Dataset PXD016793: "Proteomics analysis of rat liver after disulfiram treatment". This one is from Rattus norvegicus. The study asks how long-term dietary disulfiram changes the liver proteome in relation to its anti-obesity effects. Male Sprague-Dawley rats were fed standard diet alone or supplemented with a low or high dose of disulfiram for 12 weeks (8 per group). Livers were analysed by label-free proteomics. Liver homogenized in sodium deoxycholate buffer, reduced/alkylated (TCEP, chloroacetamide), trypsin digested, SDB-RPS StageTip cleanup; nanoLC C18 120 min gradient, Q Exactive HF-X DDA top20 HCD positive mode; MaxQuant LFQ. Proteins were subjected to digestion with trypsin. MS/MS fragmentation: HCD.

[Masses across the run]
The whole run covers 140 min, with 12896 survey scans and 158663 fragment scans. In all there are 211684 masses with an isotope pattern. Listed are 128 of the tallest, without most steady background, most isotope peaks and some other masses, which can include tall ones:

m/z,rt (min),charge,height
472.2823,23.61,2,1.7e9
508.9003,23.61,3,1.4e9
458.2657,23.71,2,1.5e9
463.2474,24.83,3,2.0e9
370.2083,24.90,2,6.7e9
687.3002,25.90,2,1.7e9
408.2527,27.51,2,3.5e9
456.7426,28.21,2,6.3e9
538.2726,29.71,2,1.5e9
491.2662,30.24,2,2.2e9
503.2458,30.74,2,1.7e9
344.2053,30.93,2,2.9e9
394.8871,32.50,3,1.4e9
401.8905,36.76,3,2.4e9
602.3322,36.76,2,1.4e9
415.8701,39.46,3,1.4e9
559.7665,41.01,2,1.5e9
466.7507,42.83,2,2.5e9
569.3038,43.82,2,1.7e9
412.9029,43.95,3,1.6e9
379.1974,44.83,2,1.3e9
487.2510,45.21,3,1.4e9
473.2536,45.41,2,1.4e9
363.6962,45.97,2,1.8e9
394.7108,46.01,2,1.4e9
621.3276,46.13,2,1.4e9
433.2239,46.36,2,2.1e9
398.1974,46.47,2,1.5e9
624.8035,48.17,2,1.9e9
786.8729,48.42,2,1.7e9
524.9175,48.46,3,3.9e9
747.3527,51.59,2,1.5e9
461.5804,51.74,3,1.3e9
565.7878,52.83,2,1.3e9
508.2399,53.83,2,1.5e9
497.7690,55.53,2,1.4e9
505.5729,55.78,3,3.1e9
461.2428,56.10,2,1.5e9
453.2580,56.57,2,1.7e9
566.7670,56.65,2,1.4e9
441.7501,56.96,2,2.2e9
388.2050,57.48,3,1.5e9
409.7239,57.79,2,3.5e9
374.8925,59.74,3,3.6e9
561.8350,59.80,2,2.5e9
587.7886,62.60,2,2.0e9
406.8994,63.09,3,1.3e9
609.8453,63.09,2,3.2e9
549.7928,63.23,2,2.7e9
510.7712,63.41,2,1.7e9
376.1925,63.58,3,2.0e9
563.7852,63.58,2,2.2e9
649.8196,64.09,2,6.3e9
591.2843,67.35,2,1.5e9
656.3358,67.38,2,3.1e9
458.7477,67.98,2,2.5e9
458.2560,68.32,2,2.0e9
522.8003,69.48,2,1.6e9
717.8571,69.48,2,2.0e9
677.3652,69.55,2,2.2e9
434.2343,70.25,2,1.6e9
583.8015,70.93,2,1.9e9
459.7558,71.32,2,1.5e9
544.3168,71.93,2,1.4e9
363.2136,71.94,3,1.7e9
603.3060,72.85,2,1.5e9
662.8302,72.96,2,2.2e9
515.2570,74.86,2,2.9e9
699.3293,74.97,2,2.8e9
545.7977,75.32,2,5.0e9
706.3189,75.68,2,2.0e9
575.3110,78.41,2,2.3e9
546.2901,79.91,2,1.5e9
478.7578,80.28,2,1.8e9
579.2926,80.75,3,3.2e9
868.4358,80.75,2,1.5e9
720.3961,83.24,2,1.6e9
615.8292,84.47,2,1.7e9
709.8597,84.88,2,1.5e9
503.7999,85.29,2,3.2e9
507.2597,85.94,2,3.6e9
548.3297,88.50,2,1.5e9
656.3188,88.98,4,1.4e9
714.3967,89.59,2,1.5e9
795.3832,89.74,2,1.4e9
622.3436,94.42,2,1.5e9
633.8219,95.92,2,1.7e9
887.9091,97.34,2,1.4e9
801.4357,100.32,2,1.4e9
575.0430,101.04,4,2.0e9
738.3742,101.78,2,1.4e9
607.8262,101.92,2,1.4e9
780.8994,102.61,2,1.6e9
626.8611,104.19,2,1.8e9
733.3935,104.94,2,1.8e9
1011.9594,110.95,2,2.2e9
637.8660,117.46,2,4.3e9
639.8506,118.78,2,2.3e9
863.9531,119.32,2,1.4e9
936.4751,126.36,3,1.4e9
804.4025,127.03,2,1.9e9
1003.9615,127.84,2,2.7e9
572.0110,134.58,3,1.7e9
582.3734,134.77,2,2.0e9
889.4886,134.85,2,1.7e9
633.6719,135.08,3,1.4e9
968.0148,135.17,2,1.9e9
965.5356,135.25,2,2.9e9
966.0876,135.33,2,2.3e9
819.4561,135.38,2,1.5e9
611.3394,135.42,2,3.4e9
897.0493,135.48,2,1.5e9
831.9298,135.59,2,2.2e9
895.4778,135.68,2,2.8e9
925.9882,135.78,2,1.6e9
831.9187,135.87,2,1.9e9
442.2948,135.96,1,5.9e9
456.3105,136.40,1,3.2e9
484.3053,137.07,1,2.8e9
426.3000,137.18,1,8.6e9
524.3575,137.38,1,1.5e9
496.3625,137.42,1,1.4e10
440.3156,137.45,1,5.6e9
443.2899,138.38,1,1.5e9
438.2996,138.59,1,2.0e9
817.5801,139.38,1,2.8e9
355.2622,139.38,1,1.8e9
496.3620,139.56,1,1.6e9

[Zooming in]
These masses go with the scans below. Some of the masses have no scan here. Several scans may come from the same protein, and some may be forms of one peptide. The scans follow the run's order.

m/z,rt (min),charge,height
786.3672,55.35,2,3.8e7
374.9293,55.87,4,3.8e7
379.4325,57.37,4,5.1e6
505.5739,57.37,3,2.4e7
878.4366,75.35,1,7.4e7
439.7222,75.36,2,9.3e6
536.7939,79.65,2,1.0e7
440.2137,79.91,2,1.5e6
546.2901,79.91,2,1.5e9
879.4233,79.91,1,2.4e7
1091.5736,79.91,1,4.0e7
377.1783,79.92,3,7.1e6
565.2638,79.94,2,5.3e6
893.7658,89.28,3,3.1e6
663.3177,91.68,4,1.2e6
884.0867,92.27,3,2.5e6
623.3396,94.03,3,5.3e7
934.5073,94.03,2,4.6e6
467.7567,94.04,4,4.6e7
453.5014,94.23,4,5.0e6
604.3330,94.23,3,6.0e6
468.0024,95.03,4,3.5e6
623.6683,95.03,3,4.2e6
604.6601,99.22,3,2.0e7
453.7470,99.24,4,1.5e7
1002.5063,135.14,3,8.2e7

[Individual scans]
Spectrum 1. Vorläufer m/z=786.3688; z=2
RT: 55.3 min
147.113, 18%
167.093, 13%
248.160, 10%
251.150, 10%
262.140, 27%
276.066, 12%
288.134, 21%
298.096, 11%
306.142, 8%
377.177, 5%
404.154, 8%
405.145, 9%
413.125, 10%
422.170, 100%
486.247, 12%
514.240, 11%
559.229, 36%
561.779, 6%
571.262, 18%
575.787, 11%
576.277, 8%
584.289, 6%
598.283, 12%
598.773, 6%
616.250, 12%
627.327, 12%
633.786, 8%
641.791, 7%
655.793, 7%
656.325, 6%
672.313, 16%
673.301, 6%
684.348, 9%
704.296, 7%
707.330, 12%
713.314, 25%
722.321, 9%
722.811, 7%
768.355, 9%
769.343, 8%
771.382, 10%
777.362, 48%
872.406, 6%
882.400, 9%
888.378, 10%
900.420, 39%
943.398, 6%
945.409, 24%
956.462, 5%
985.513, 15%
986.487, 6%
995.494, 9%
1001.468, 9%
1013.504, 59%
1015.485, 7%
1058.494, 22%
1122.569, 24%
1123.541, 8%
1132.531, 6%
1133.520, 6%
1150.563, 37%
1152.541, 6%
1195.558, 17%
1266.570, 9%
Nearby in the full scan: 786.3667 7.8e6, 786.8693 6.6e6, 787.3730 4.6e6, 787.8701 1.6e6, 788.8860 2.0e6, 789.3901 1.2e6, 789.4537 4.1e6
Putative peptide: GTFAH[+57.0215]LSELHC[+57.0215]DK (0.45); or GTFAHLSE[+57.0215]LHC[+57.0215]DK (0.30)
The fragments leave the site open.
From: Hemoglobin subunit beta-1 (Hbb, P02091) (or a close relative), if the peptide is right
Marked peaks, taking the likeliest candidate:
y3: 422.170
b9: 1013.504
p-H2O++: 777.362
b8: 900.420
b10: 1150.563
y4: 559.229
y2: 262.140
b12++: 713.314
a10: 1122.569
b3-H2O: 288.134
b5: 571.262
y1: 147.113
y9: 1195.558
y5: 672.313
a9: 985.513
y9++: 598.283
y11++: 707.330
int(C[+57.0215]D): 276.066
b10++: 575.787
int(TFAH[+57.0215]): 514.240
int(HC[+57.0215]): 298.096
b7: 771.382
int(LH): 251.150
y7: 888.378
int(HC[+57.0215]D): 413.125
y10: 1266.570
y3-NH3: 405.145
b6: 684.348
b9-H2O: 995.494
b8-H2O: 882.400
y8: 1001.468
y3-H2O: 404.154
b3: 306.142
y10++: 633.786
b12-H2O++: 704.296
b11++: 655.793
b4: 377.177

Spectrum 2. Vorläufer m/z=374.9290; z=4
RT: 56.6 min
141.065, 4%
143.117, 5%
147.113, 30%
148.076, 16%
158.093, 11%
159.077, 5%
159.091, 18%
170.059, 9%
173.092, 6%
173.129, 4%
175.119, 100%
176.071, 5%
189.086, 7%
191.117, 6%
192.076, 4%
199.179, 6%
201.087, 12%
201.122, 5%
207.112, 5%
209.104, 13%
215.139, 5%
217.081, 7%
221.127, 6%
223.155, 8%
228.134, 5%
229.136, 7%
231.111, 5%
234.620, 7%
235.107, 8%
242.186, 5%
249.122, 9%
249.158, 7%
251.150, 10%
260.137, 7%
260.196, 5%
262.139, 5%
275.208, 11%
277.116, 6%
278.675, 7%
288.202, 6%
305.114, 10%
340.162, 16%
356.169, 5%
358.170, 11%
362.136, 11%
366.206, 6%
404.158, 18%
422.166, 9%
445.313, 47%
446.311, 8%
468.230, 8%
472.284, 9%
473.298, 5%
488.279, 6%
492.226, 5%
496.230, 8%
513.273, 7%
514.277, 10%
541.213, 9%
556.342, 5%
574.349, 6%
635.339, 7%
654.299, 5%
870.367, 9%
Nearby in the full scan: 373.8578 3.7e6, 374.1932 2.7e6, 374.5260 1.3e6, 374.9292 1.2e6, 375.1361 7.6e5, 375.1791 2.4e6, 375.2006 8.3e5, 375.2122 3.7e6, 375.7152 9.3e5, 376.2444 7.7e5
Putative peptide: no confident match

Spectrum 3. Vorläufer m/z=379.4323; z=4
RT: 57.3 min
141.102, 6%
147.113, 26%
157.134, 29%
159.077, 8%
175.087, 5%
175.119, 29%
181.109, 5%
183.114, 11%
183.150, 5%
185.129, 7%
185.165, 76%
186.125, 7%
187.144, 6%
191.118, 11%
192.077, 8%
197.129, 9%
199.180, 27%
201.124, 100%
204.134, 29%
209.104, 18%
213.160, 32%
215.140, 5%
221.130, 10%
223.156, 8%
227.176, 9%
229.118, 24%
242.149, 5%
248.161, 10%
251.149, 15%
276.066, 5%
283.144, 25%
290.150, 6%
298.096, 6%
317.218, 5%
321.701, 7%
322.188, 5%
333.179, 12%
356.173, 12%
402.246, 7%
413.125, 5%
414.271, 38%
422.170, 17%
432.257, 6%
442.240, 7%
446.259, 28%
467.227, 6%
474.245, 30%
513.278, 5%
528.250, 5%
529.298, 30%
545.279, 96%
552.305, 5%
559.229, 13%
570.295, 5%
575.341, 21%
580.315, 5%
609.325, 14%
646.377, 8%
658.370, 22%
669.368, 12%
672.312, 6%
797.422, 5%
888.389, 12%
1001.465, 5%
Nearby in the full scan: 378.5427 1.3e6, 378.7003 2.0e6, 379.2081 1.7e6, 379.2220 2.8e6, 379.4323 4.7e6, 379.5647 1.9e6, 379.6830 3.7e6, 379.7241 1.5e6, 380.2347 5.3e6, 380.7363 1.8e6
Putative peptide: GTFAHLSELHC[+57.0215]DK (0.90)
From: Hemoglobin subunit beta-1 (Hbb, P02091) (or a close relative)
Marked peaks:
y1: 147.113
y3: 422.170
y4: 559.229
y7: 888.389
b2: 159.077
y5: 672.312
y8: 1001.465

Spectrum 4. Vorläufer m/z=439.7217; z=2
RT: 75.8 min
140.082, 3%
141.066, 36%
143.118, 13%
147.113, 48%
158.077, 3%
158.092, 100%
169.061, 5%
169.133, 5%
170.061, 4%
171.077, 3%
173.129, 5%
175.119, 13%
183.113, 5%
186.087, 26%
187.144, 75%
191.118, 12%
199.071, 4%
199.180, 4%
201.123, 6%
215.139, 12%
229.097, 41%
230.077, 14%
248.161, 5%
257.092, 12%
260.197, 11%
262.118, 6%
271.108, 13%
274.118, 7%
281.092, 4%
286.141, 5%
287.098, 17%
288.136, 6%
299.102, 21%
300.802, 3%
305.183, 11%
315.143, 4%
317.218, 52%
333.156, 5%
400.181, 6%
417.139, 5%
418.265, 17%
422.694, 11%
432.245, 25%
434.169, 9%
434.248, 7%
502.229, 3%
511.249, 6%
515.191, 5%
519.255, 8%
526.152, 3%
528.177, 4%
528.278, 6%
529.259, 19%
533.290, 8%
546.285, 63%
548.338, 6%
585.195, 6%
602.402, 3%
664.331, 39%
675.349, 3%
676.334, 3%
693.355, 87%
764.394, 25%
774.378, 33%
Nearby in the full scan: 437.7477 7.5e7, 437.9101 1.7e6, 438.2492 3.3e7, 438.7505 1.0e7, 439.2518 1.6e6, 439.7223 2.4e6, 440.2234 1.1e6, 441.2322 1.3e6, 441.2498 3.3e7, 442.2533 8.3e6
Putative peptide: NAFNDGLK (0.99)
From: Hemoglobin subunit beta-1 (Hbb, P02091) (or a close relative)
Marked peaks:
a2: 158.092
y6: 693.355
y5: 546.285
y3: 317.218
y1: 147.113
b2: 186.087
y7: 764.394
y4: 432.245
y5-NH3: 529.259
int(NDG): 287.098
int(ND): 230.077
y2: 260.197
int(FNDG): 434.169
int(FN): 262.118
int(NDGL): 400.181
y5-H2O: 528.278
b2-NH3: 169.061
int(DGL): 286.141
b3: 333.156
b3-H2O: 315.143
y6-NH3: 676.334
y6-H2O: 675.349

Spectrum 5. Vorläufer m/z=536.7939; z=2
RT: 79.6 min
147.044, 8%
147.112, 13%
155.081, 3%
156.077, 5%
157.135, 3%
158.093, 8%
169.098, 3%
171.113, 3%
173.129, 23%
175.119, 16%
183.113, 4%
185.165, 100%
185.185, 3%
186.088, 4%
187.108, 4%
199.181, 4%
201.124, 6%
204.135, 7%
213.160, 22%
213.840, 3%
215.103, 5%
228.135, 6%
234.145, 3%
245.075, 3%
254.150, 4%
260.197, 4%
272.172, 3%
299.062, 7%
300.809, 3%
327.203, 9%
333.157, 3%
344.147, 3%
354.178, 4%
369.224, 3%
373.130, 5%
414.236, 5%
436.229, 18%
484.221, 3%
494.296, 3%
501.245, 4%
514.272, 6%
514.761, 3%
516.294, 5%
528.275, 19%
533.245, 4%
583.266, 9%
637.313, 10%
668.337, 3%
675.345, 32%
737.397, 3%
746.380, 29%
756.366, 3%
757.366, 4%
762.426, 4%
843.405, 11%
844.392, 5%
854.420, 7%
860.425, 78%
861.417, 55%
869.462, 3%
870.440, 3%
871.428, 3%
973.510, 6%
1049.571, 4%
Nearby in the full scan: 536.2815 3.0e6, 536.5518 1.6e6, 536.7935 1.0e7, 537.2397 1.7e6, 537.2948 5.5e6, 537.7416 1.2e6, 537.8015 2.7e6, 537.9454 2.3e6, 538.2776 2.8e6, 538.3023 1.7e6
Putative peptide: VINAFND[-18.0106]GLK (0.90)
From: Hemoglobin subunit beta-1 (Hbb, P02091) (or a close relative)
Marked peaks:
a2: 185.165
y8: 860.425
y6: 675.345
y7: 746.380
b2: 213.160
y5: 528.275
y1: 147.112
y8-NH3: 843.405
b3: 327.203
int(NA-CO): 158.093
int(IN): 228.135
y9: 973.510
y4: 414.236
int(NA): 186.088
y2: 260.197
b7: 756.366
int(NAF): 333.157
int(GL): 171.113

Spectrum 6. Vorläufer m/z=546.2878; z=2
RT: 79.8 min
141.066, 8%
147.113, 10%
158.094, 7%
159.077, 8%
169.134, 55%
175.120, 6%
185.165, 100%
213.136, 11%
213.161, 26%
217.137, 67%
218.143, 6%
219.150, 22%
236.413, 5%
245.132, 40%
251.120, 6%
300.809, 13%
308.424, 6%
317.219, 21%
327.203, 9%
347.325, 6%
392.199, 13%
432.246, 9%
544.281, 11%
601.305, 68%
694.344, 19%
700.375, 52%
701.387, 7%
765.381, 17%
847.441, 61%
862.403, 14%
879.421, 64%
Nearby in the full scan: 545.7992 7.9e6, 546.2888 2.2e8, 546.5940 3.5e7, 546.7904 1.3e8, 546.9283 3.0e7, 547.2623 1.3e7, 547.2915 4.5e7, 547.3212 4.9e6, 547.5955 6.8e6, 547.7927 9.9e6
Putative peptide: VINAFDDGLK (0.85)
From: Hemoglobin subunit beta-1 (Hbb, P02091) (or a close relative)
Marked peaks:
a2: 185.165
y8: 879.421
b2: 213.161
y3: 317.219
y6: 694.344
y7: 765.381
y8-NH3: 862.403
y1: 147.113
y4: 432.246
b3: 327.203

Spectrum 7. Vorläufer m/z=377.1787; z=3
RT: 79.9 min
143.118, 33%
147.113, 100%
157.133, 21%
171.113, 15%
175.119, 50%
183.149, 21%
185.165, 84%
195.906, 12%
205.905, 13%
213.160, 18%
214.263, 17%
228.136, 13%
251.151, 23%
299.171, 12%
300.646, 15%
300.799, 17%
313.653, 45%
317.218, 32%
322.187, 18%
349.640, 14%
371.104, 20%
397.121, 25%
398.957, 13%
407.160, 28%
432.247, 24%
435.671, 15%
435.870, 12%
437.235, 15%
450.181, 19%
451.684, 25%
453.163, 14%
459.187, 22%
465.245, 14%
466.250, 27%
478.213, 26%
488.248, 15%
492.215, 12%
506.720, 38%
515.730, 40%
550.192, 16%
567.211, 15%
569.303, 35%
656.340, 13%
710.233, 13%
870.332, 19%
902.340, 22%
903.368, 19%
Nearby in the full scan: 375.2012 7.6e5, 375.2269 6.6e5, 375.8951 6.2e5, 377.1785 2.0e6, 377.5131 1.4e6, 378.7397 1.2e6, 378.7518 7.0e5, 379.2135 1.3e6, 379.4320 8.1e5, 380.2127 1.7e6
Against scan 6, the neutral mass is about 37.95 Da heavier. Shared peaks include that scan's b2, y1, y3 and y4.
Putative peptide: VINAFDDGLK with a calcium ion in place of two protons (+37.947 Da) (unlocalised) (0.90)
From: Hemoglobin subunit beta-1 (Hbb, P02091) (or a close relative)
Marked peaks:
y1: 147.113
a2: 185.165
y9++: 515.730
y9-H2O++: 506.720
y3: 317.218
y4: 432.247
y8++: 459.187
y8-H2O++: 450.181
b8: 870.332
b2: 213.160
y5-H2O: 567.211
int(INA): 299.171

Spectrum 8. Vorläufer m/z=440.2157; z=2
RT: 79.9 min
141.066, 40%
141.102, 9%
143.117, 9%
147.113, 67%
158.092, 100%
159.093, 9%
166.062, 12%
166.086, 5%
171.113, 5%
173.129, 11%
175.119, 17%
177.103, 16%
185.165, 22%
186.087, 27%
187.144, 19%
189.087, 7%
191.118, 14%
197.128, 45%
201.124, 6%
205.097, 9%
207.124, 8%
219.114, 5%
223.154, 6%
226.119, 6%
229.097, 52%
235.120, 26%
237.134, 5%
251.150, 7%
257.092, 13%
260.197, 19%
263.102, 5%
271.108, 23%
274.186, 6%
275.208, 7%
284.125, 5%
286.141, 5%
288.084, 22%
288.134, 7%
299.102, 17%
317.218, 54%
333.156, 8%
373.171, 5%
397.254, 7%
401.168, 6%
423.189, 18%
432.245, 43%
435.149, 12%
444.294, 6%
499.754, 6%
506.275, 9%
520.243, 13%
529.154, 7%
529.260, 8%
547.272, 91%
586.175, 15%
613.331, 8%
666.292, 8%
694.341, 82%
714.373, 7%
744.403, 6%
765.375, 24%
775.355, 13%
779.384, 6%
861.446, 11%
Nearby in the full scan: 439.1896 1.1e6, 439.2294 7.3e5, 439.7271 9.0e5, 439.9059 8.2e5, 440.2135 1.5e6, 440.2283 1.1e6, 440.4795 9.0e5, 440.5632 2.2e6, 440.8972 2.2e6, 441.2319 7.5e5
Compared with scan 6, this peptide measures about 212.14 Da lighter. The two peak together, so the shorter may have broken off the longer in the ion source. Shared peaks include that scan's y1, y3, y4, y6 and y7.
Putative peptide: NAFDDGLK (0.99)
From: Hemoglobin subunit beta-1 (Hbb, P02091) (or a close relative)
Marked peaks:
a2: 158.092
y5: 547.272
y6: 694.341
y1: 147.113
y3: 317.218
y4: 432.245
b2: 186.087
y7: 765.375
int(DDG): 288.084
y2: 260.197
int(AF-CO): 191.118
int(FDDG): 435.149
int(GL-CO): 143.117
y5-H2O: 529.260
b3: 333.156
int(DDGL): 401.168
int(DGL): 286.141
int(AF): 219.114
int(GL): 171.113
int(FD): 263.102

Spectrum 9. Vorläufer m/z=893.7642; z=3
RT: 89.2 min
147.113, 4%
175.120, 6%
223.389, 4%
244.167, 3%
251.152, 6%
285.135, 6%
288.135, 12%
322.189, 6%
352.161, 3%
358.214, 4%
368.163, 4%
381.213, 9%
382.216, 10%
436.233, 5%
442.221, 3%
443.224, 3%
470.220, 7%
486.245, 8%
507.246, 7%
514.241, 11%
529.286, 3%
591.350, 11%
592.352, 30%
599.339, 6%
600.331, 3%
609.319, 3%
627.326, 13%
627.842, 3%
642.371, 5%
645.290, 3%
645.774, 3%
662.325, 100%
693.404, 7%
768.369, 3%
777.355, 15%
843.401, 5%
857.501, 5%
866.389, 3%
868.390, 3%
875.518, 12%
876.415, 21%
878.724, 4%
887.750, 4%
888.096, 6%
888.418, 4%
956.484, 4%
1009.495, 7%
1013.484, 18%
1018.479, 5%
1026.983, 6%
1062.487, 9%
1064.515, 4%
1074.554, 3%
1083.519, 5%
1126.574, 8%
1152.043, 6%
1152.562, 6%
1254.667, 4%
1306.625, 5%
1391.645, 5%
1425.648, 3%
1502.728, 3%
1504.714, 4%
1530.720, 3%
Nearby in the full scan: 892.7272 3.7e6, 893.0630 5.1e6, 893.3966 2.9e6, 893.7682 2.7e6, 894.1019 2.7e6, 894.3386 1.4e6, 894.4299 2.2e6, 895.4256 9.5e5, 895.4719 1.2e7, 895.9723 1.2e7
Putative peptide: GTFAHLSELH[+57.0215]C[+57.0215]DKLHVDPENFR (0.70)
From: Hemoglobin subunit beta-1 (Hbb, P02091) (or a close relative), if the peptide is right
Marked peaks:
y5: 662.325
y7: 876.415
y8: 1013.484
y6: 777.355
b6: 627.326
b3-H2O: 288.135
b5: 514.241
a5: 486.245
y9: 1126.574
y8++: 507.246
b17++: 1009.495
p-NH3+++: 888.096
int(HL): 251.152
y16++: 1026.983
y18++: 1152.043
y1: 175.120
y2: 322.189
y17++: 1083.519
y16-NH3++: 1018.479
b8: 843.401
y3: 436.233
p-H2O+++: 887.750
y10: 1254.667
b9: 956.484
y10++: 627.842
b13-H2O++: 768.369
y5-NH3: 645.290
int(HVD): 352.161
b6-H2O: 609.319
b12: 1425.648

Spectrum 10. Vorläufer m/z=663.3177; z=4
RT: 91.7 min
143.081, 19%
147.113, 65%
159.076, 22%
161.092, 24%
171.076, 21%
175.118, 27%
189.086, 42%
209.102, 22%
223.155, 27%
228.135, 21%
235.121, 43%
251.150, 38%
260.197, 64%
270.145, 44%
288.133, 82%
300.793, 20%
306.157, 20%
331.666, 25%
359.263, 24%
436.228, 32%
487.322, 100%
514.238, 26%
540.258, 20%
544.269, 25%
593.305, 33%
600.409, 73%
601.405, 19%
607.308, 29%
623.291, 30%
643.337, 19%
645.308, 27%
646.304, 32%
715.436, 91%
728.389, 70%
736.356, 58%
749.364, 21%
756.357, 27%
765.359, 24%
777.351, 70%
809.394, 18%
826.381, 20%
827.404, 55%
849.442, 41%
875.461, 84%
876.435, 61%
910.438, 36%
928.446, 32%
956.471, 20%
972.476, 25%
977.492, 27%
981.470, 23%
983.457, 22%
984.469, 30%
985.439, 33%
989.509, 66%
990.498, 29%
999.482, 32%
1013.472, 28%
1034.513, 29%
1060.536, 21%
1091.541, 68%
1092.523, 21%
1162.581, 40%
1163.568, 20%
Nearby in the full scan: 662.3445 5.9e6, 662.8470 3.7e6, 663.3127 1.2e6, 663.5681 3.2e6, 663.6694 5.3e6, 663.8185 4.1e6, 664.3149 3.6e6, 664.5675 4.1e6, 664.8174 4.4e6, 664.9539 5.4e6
Putative peptide: GTFAHLS[+27.9949]ELHC[+57.0215]DKLHVDPENFR (0.35)
From: Hemoglobin subunit beta-1 (Hbb, P02091) (or a close relative), if the peptide is right
Marked peaks:
b3-H2O: 288.133
y6: 777.351
y3: 436.228
b16-H2O++: 928.446
b9: 984.469
y8: 1013.472
y1: 175.118
y12-H2O++: 756.357
b5: 514.238
y5++: 331.666
y12++: 765.359
b2: 159.076

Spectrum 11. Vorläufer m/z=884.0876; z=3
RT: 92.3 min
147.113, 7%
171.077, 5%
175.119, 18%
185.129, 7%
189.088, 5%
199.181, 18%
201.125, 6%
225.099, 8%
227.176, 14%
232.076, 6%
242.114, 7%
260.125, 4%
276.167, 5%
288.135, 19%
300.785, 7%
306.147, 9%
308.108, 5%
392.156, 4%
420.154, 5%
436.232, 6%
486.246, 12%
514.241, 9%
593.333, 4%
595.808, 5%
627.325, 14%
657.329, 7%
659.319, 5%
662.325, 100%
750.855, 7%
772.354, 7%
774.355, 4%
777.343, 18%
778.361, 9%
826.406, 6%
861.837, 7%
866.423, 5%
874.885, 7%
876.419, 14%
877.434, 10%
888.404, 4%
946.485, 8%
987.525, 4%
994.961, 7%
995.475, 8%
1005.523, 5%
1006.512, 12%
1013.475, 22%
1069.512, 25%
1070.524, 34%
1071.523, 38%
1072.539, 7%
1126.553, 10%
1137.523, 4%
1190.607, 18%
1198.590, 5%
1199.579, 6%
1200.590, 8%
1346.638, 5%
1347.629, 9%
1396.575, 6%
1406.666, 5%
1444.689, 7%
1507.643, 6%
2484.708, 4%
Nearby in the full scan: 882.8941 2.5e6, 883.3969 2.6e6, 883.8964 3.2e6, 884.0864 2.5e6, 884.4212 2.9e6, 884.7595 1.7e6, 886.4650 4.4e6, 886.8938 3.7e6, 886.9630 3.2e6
Putative peptide: GTFAHLS[+27.9949]ELHC[+57.0215]DKLHVDPENFR (0.80)
From: Hemoglobin subunit beta-1 (Hbb, P02091) (or a close relative), if the peptide is right
Marked peaks:
y5: 662.325
y8: 1013.475
b3-H2O: 288.135
y1: 175.119
y6: 777.343
y7: 876.419
b6: 627.325
a5: 486.246
y9: 1126.553
b5: 514.241
b3: 306.147
y8-H2O: 995.475
b17++: 994.961
b12: 1396.575
y3: 436.232
b13-NH3: 1507.643
y18++: 1137.523

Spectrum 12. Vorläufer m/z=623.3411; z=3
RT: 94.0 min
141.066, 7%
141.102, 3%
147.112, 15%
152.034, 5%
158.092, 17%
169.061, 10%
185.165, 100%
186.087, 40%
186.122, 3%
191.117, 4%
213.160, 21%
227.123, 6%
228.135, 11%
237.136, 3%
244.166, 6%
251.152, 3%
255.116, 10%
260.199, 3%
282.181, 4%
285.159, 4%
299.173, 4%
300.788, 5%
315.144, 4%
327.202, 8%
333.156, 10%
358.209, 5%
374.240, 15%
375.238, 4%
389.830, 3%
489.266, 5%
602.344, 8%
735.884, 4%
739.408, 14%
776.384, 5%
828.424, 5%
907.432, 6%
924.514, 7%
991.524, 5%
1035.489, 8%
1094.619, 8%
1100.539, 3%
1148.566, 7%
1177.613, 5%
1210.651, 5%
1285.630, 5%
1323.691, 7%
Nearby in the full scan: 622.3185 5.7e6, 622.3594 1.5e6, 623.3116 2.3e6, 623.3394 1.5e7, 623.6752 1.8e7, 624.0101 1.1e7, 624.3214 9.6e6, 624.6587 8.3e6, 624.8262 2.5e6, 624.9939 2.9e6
Against scan 5, the neutral mass is about 795.43 Da heavier. The peaks in common include scan 5's b2, b3, y1 and y2. Shifted by that mass: that scan's y5 to 1323.691 (y11 here).
Putative peptide: VINAFNDGLK[+57.0215]HLDNLK (0.90)
From: Hemoglobin subunit beta-1 (Hbb, P02091) (or a close relative)
Marked peaks:
a2: 185.165
int(NA): 186.087
b2: 213.160
int(NA-CO): 158.092
y1: 147.112
y3: 374.240
y6: 739.408
int(IN): 228.135
int(NAF): 333.156
b3: 327.202
y5: 602.344
y9: 1094.619
y7: 924.514
y11: 1323.691
y14++: 828.424
y4: 489.266
int(INA): 299.173
y12++: 735.884
y2: 260.199
int(HL): 251.152

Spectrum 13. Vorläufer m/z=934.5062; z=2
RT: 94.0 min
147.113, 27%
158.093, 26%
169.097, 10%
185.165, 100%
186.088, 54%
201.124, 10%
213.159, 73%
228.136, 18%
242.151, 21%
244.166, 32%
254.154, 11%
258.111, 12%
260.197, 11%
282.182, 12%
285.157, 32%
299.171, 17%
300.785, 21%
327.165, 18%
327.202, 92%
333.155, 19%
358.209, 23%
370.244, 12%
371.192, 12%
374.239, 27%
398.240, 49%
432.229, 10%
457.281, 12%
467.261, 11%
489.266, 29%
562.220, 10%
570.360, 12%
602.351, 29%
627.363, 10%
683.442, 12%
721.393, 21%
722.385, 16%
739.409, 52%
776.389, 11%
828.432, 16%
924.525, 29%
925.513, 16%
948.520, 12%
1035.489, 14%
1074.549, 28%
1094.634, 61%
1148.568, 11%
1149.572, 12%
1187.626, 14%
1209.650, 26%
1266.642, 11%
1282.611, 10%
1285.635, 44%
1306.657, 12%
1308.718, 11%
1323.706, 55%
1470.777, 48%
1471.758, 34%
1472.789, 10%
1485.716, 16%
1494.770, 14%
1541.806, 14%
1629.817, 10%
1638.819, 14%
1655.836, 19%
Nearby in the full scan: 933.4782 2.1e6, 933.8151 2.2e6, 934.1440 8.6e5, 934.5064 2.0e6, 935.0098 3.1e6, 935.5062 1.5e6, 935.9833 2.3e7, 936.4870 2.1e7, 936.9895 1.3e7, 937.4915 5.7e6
Same neutral mass as scan 12, at another charge and at about the same time. Recurring here: scan 12's y3, y4, y5, y6, y7, y9, y11 and y14++.
Putative peptide: VINAFNDGLK[+57.0215]HLDNLK (0.90)
From: Hemoglobin subunit beta-1 (Hbb, P02091) (or a close relative)
Marked peaks:
a2: 185.165
b3: 327.202
b2: 213.159
y9: 1094.634
y11: 1323.706
int(NA): 186.088
y6: 739.409
b4: 398.240
y12: 1470.777
y4: 489.266
y7: 924.525
y5: 602.351
y1: 147.113
y3: 374.239
int(NA-CO): 158.093
y10: 1209.650
y6-H2O: 721.393
int(NAF): 333.155
y14: 1655.836
int(IN): 228.136
int(INA): 299.171
y14++: 828.432
y6-NH3: 722.385
y13: 1541.806
y14-NH3: 1638.819
b13: 1494.770
a4: 370.244
y2: 260.197

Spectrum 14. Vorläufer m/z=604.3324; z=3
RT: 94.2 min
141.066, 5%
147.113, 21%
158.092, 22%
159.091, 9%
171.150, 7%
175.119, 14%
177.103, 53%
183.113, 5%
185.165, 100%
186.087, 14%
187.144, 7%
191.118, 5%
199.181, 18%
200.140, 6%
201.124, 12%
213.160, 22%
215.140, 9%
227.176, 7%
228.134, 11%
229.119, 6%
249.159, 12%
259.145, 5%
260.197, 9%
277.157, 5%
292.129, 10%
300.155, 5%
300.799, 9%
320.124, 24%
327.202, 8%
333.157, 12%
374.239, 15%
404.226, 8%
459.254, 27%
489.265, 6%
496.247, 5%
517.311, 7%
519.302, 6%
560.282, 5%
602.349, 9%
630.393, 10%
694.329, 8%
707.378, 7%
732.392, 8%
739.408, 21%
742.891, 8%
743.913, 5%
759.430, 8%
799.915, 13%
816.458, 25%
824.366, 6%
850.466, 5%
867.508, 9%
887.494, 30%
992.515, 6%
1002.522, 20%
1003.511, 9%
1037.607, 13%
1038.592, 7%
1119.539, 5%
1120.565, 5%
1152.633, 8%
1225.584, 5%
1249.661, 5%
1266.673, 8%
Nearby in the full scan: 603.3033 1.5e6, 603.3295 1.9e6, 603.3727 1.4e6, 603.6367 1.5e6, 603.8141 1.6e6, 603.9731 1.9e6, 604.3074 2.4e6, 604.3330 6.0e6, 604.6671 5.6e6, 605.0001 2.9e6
Compared with scan 13, this peptide measures about 57.02 Da lighter. Recurring here: scan 13's b2, b3, y1, y2, y3, y4, y5 and y6. Moved by the same mass, divided by the ion's charge: scan 13's y7 to 867.508, y9 to 1037.607, y10 to 1152.633, y11 to 1266.673, y14++ to 799.915.
Putative peptide: VINAFNDGLKHLDNLK (0.99)
From: Hemoglobin subunit beta-1 (Hbb, P02091) (or a close relative)
Marked peaks:
a2: 185.165
b2: 213.160
y1: 147.113
y6: 739.408
y3: 374.239
y14++: 799.915
y9: 1037.607
int(NAF): 333.157
y5: 602.349
y2: 260.197
y7: 867.508
y11: 1266.673
b3: 327.202
y10: 1152.633
y13++: 742.891
y12++: 707.378
y9++: 519.302
y4: 489.265
y11-NH3: 1249.661

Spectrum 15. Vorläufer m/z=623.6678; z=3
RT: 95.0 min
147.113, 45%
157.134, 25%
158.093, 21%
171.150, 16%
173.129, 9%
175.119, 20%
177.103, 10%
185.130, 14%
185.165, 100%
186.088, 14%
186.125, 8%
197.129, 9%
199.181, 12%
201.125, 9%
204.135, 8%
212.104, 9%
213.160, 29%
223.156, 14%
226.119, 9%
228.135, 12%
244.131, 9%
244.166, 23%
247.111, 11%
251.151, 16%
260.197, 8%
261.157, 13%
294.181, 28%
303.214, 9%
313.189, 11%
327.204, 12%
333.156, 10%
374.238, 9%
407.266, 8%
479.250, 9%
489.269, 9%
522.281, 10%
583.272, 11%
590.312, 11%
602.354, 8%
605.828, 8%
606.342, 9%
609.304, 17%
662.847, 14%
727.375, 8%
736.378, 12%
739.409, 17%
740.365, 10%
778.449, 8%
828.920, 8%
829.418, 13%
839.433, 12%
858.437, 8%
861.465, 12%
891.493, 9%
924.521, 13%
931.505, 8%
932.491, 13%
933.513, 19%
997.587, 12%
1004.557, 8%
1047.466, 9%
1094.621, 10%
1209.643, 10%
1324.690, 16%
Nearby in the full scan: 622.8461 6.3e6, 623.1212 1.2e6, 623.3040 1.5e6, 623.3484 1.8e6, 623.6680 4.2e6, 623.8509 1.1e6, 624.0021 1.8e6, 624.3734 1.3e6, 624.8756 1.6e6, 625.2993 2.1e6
Compared with scan 6, this peptide measures about 777.42 Da heavier. The peaks in common include that scan's b2, b3 and y1. Shifted by that mass: scan 6's y3 to 1094.621 (y9 here), y4 to 1209.643 (y10 here).
Putative peptide: VINAFDDGLK[+57.0215]HLDNLK (0.90)
From: Hemoglobin subunit beta-1 (Hbb, P02091) (or a close relative)
Marked peaks:
a2: 185.165
y1: 147.113
b2: 213.160
y6: 739.409
y11: 1324.690
y11++: 662.847
y7: 924.521
y14++ isotope: 829.418
b3: 327.204
y12++: 736.378
y10: 1209.643
y9: 1094.621
int(NAF): 333.156
y3: 374.238
y4: 489.269
y12-H2O++: 727.375
y2: 260.197
y14++: 828.920
y5: 602.354

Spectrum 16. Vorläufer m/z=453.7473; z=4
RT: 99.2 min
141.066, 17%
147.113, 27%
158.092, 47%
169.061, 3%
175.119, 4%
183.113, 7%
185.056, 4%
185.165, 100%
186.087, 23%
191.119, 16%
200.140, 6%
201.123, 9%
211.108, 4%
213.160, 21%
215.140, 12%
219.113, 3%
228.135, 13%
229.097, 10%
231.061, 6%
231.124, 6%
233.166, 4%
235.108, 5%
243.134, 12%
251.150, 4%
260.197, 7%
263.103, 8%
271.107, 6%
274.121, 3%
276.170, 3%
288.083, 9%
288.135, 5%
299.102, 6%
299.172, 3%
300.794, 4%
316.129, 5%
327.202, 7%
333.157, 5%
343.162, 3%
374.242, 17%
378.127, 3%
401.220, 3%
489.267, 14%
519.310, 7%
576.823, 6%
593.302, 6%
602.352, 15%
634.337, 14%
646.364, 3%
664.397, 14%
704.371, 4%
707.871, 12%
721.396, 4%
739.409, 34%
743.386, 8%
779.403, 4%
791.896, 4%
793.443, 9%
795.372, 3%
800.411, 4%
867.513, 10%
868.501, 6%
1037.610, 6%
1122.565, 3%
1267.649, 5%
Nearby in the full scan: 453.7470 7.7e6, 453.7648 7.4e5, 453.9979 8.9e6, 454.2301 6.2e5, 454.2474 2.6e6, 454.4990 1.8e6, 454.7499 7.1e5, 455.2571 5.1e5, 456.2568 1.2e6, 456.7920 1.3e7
Relative to scan 15, the neutral mass is about 57.02 Da lighter. The peaks in common include that scan's b2, b3, y1, y2, y3, y4, y5 and y6. Shifted by that mass, divided by the ion's charge: scan 15's y7 to 867.513, y9 to 1037.610, y11++ to 634.337, y12++ to 707.871, y14++ to 800.411.
Putative peptide: VINAFDDGLKHLDNLK (0.99)
From: Hemoglobin subunit beta-1 (Hbb, P02091) (or a close relative)
Marked peaks:
a2: 185.165
int(NA-CO): 158.092
y6: 739.409
y1: 147.113
int(NA): 186.087
b2: 213.160
y3: 374.242
int(AF-CO): 191.119
y5: 602.352
y4: 489.267
y11++: 634.337
int(IN): 228.135
y12++: 707.871
y7: 867.513
int(DDG): 288.083
y13++: 743.386
int(FD): 263.103
b3: 327.202
y2: 260.197
y9++: 519.310
y10++: 576.823
int(DD): 231.061
y9: 1037.610
int(IN-CO): 200.140
int(NAF): 333.157
int(FD-CO): 235.108
y6-H2O: 721.396
int(HL): 251.150
y14++: 800.411
y14-NH3++: 791.896
int(INA): 299.172
int(AF): 219.113
int(FDD): 378.127
int(LDN): 343.162

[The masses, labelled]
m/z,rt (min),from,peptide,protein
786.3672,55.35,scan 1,GTFAH[+57.0215]LSELHC[+57.0215]DK (only a guess),"Hbb (or a close relative), if the peptide is right"
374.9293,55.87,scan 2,no label,-
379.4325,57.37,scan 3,GTFAHLSELHC[+57.0215]DK,Hbb (or a close relative)
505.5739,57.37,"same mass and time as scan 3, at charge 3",GTFAHLSELHC[+57.0215]DK,Hbb (or a close relative)
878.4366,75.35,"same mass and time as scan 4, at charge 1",NAFNDGLK,Hbb (or a close relative)
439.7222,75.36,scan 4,NAFNDGLK,Hbb (or a close relative)
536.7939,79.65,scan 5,VINAFND[-18.0106]GLK,Hbb (or a close relative)
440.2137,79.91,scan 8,NAFDDGLK,Hbb (or a close relative)
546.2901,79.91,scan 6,VINAFDDGLK,Hbb (or a close relative)
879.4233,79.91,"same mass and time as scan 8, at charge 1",NAFDDGLK,Hbb (or a close relative)
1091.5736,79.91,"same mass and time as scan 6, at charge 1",VINAFDDGLK,Hbb (or a close relative)
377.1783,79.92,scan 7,VINAFDDGLK with a calcium ion in place of two protons (+37.947 Da) (unlocalised),Hbb (or a close relative)
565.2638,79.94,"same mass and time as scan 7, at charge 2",VINAFDDGLK with a calcium ion in place of two protons (+37.947 Da); the site is not settled,Hbb (or a close relative)
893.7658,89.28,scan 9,GTFAHLSELH[+57.0215]C[+57.0215]DKLHVDPENFR (uncertain),"Hbb (or a close relative), if the peptide is right"
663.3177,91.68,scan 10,GTFAHLS[+27.9949]ELHC[+57.0215]DKLHVDPENFR (only a guess),"Hbb (or a close relative), if the peptide is right"
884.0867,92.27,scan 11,GTFAHLS[+27.9949]ELHC[+57.0215]DKLHVDPENFR (uncertain),"Hbb (or a close relative), if the peptide is right"
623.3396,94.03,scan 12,VINAFNDGLK[+57.0215]HLDNLK,Hbb (or a close relative)
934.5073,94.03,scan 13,VINAFNDGLK[+57.0215]HLDNLK,Hbb (or a close relative)
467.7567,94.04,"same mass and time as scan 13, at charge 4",VINAFNDGLK[+57.0215]HLDNLK,Hbb (or a close relative)
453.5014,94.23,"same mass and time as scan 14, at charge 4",VINAFNDGLKHLDNLK,Hbb (or a close relative)
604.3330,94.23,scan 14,VINAFNDGLKHLDNLK,Hbb (or a close relative)
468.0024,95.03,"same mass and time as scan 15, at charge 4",VINAFDDGLK[+57.0215]HLDNLK,Hbb (or a close relative)
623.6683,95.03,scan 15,VINAFDDGLK[+57.0215]HLDNLK,Hbb (or a close relative)
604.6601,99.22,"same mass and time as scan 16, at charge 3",VINAFDDGLKHLDNLK,Hbb (or a close relative)
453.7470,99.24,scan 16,VINAFDDGLKHLDNLK,Hbb (or a close relative)
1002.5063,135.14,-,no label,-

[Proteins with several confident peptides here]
- Scans 3, 4, 5, 6, 7, 8, 12, 13, 14, 15 and 16: 7 peptides of Hemoglobin subunit beta-1 (Hbb, P02091). These scans cover residues 68-96 of its 147 residues. Each could also come from a close relative. Scans 1, 9, 10 and 11 may belong here too.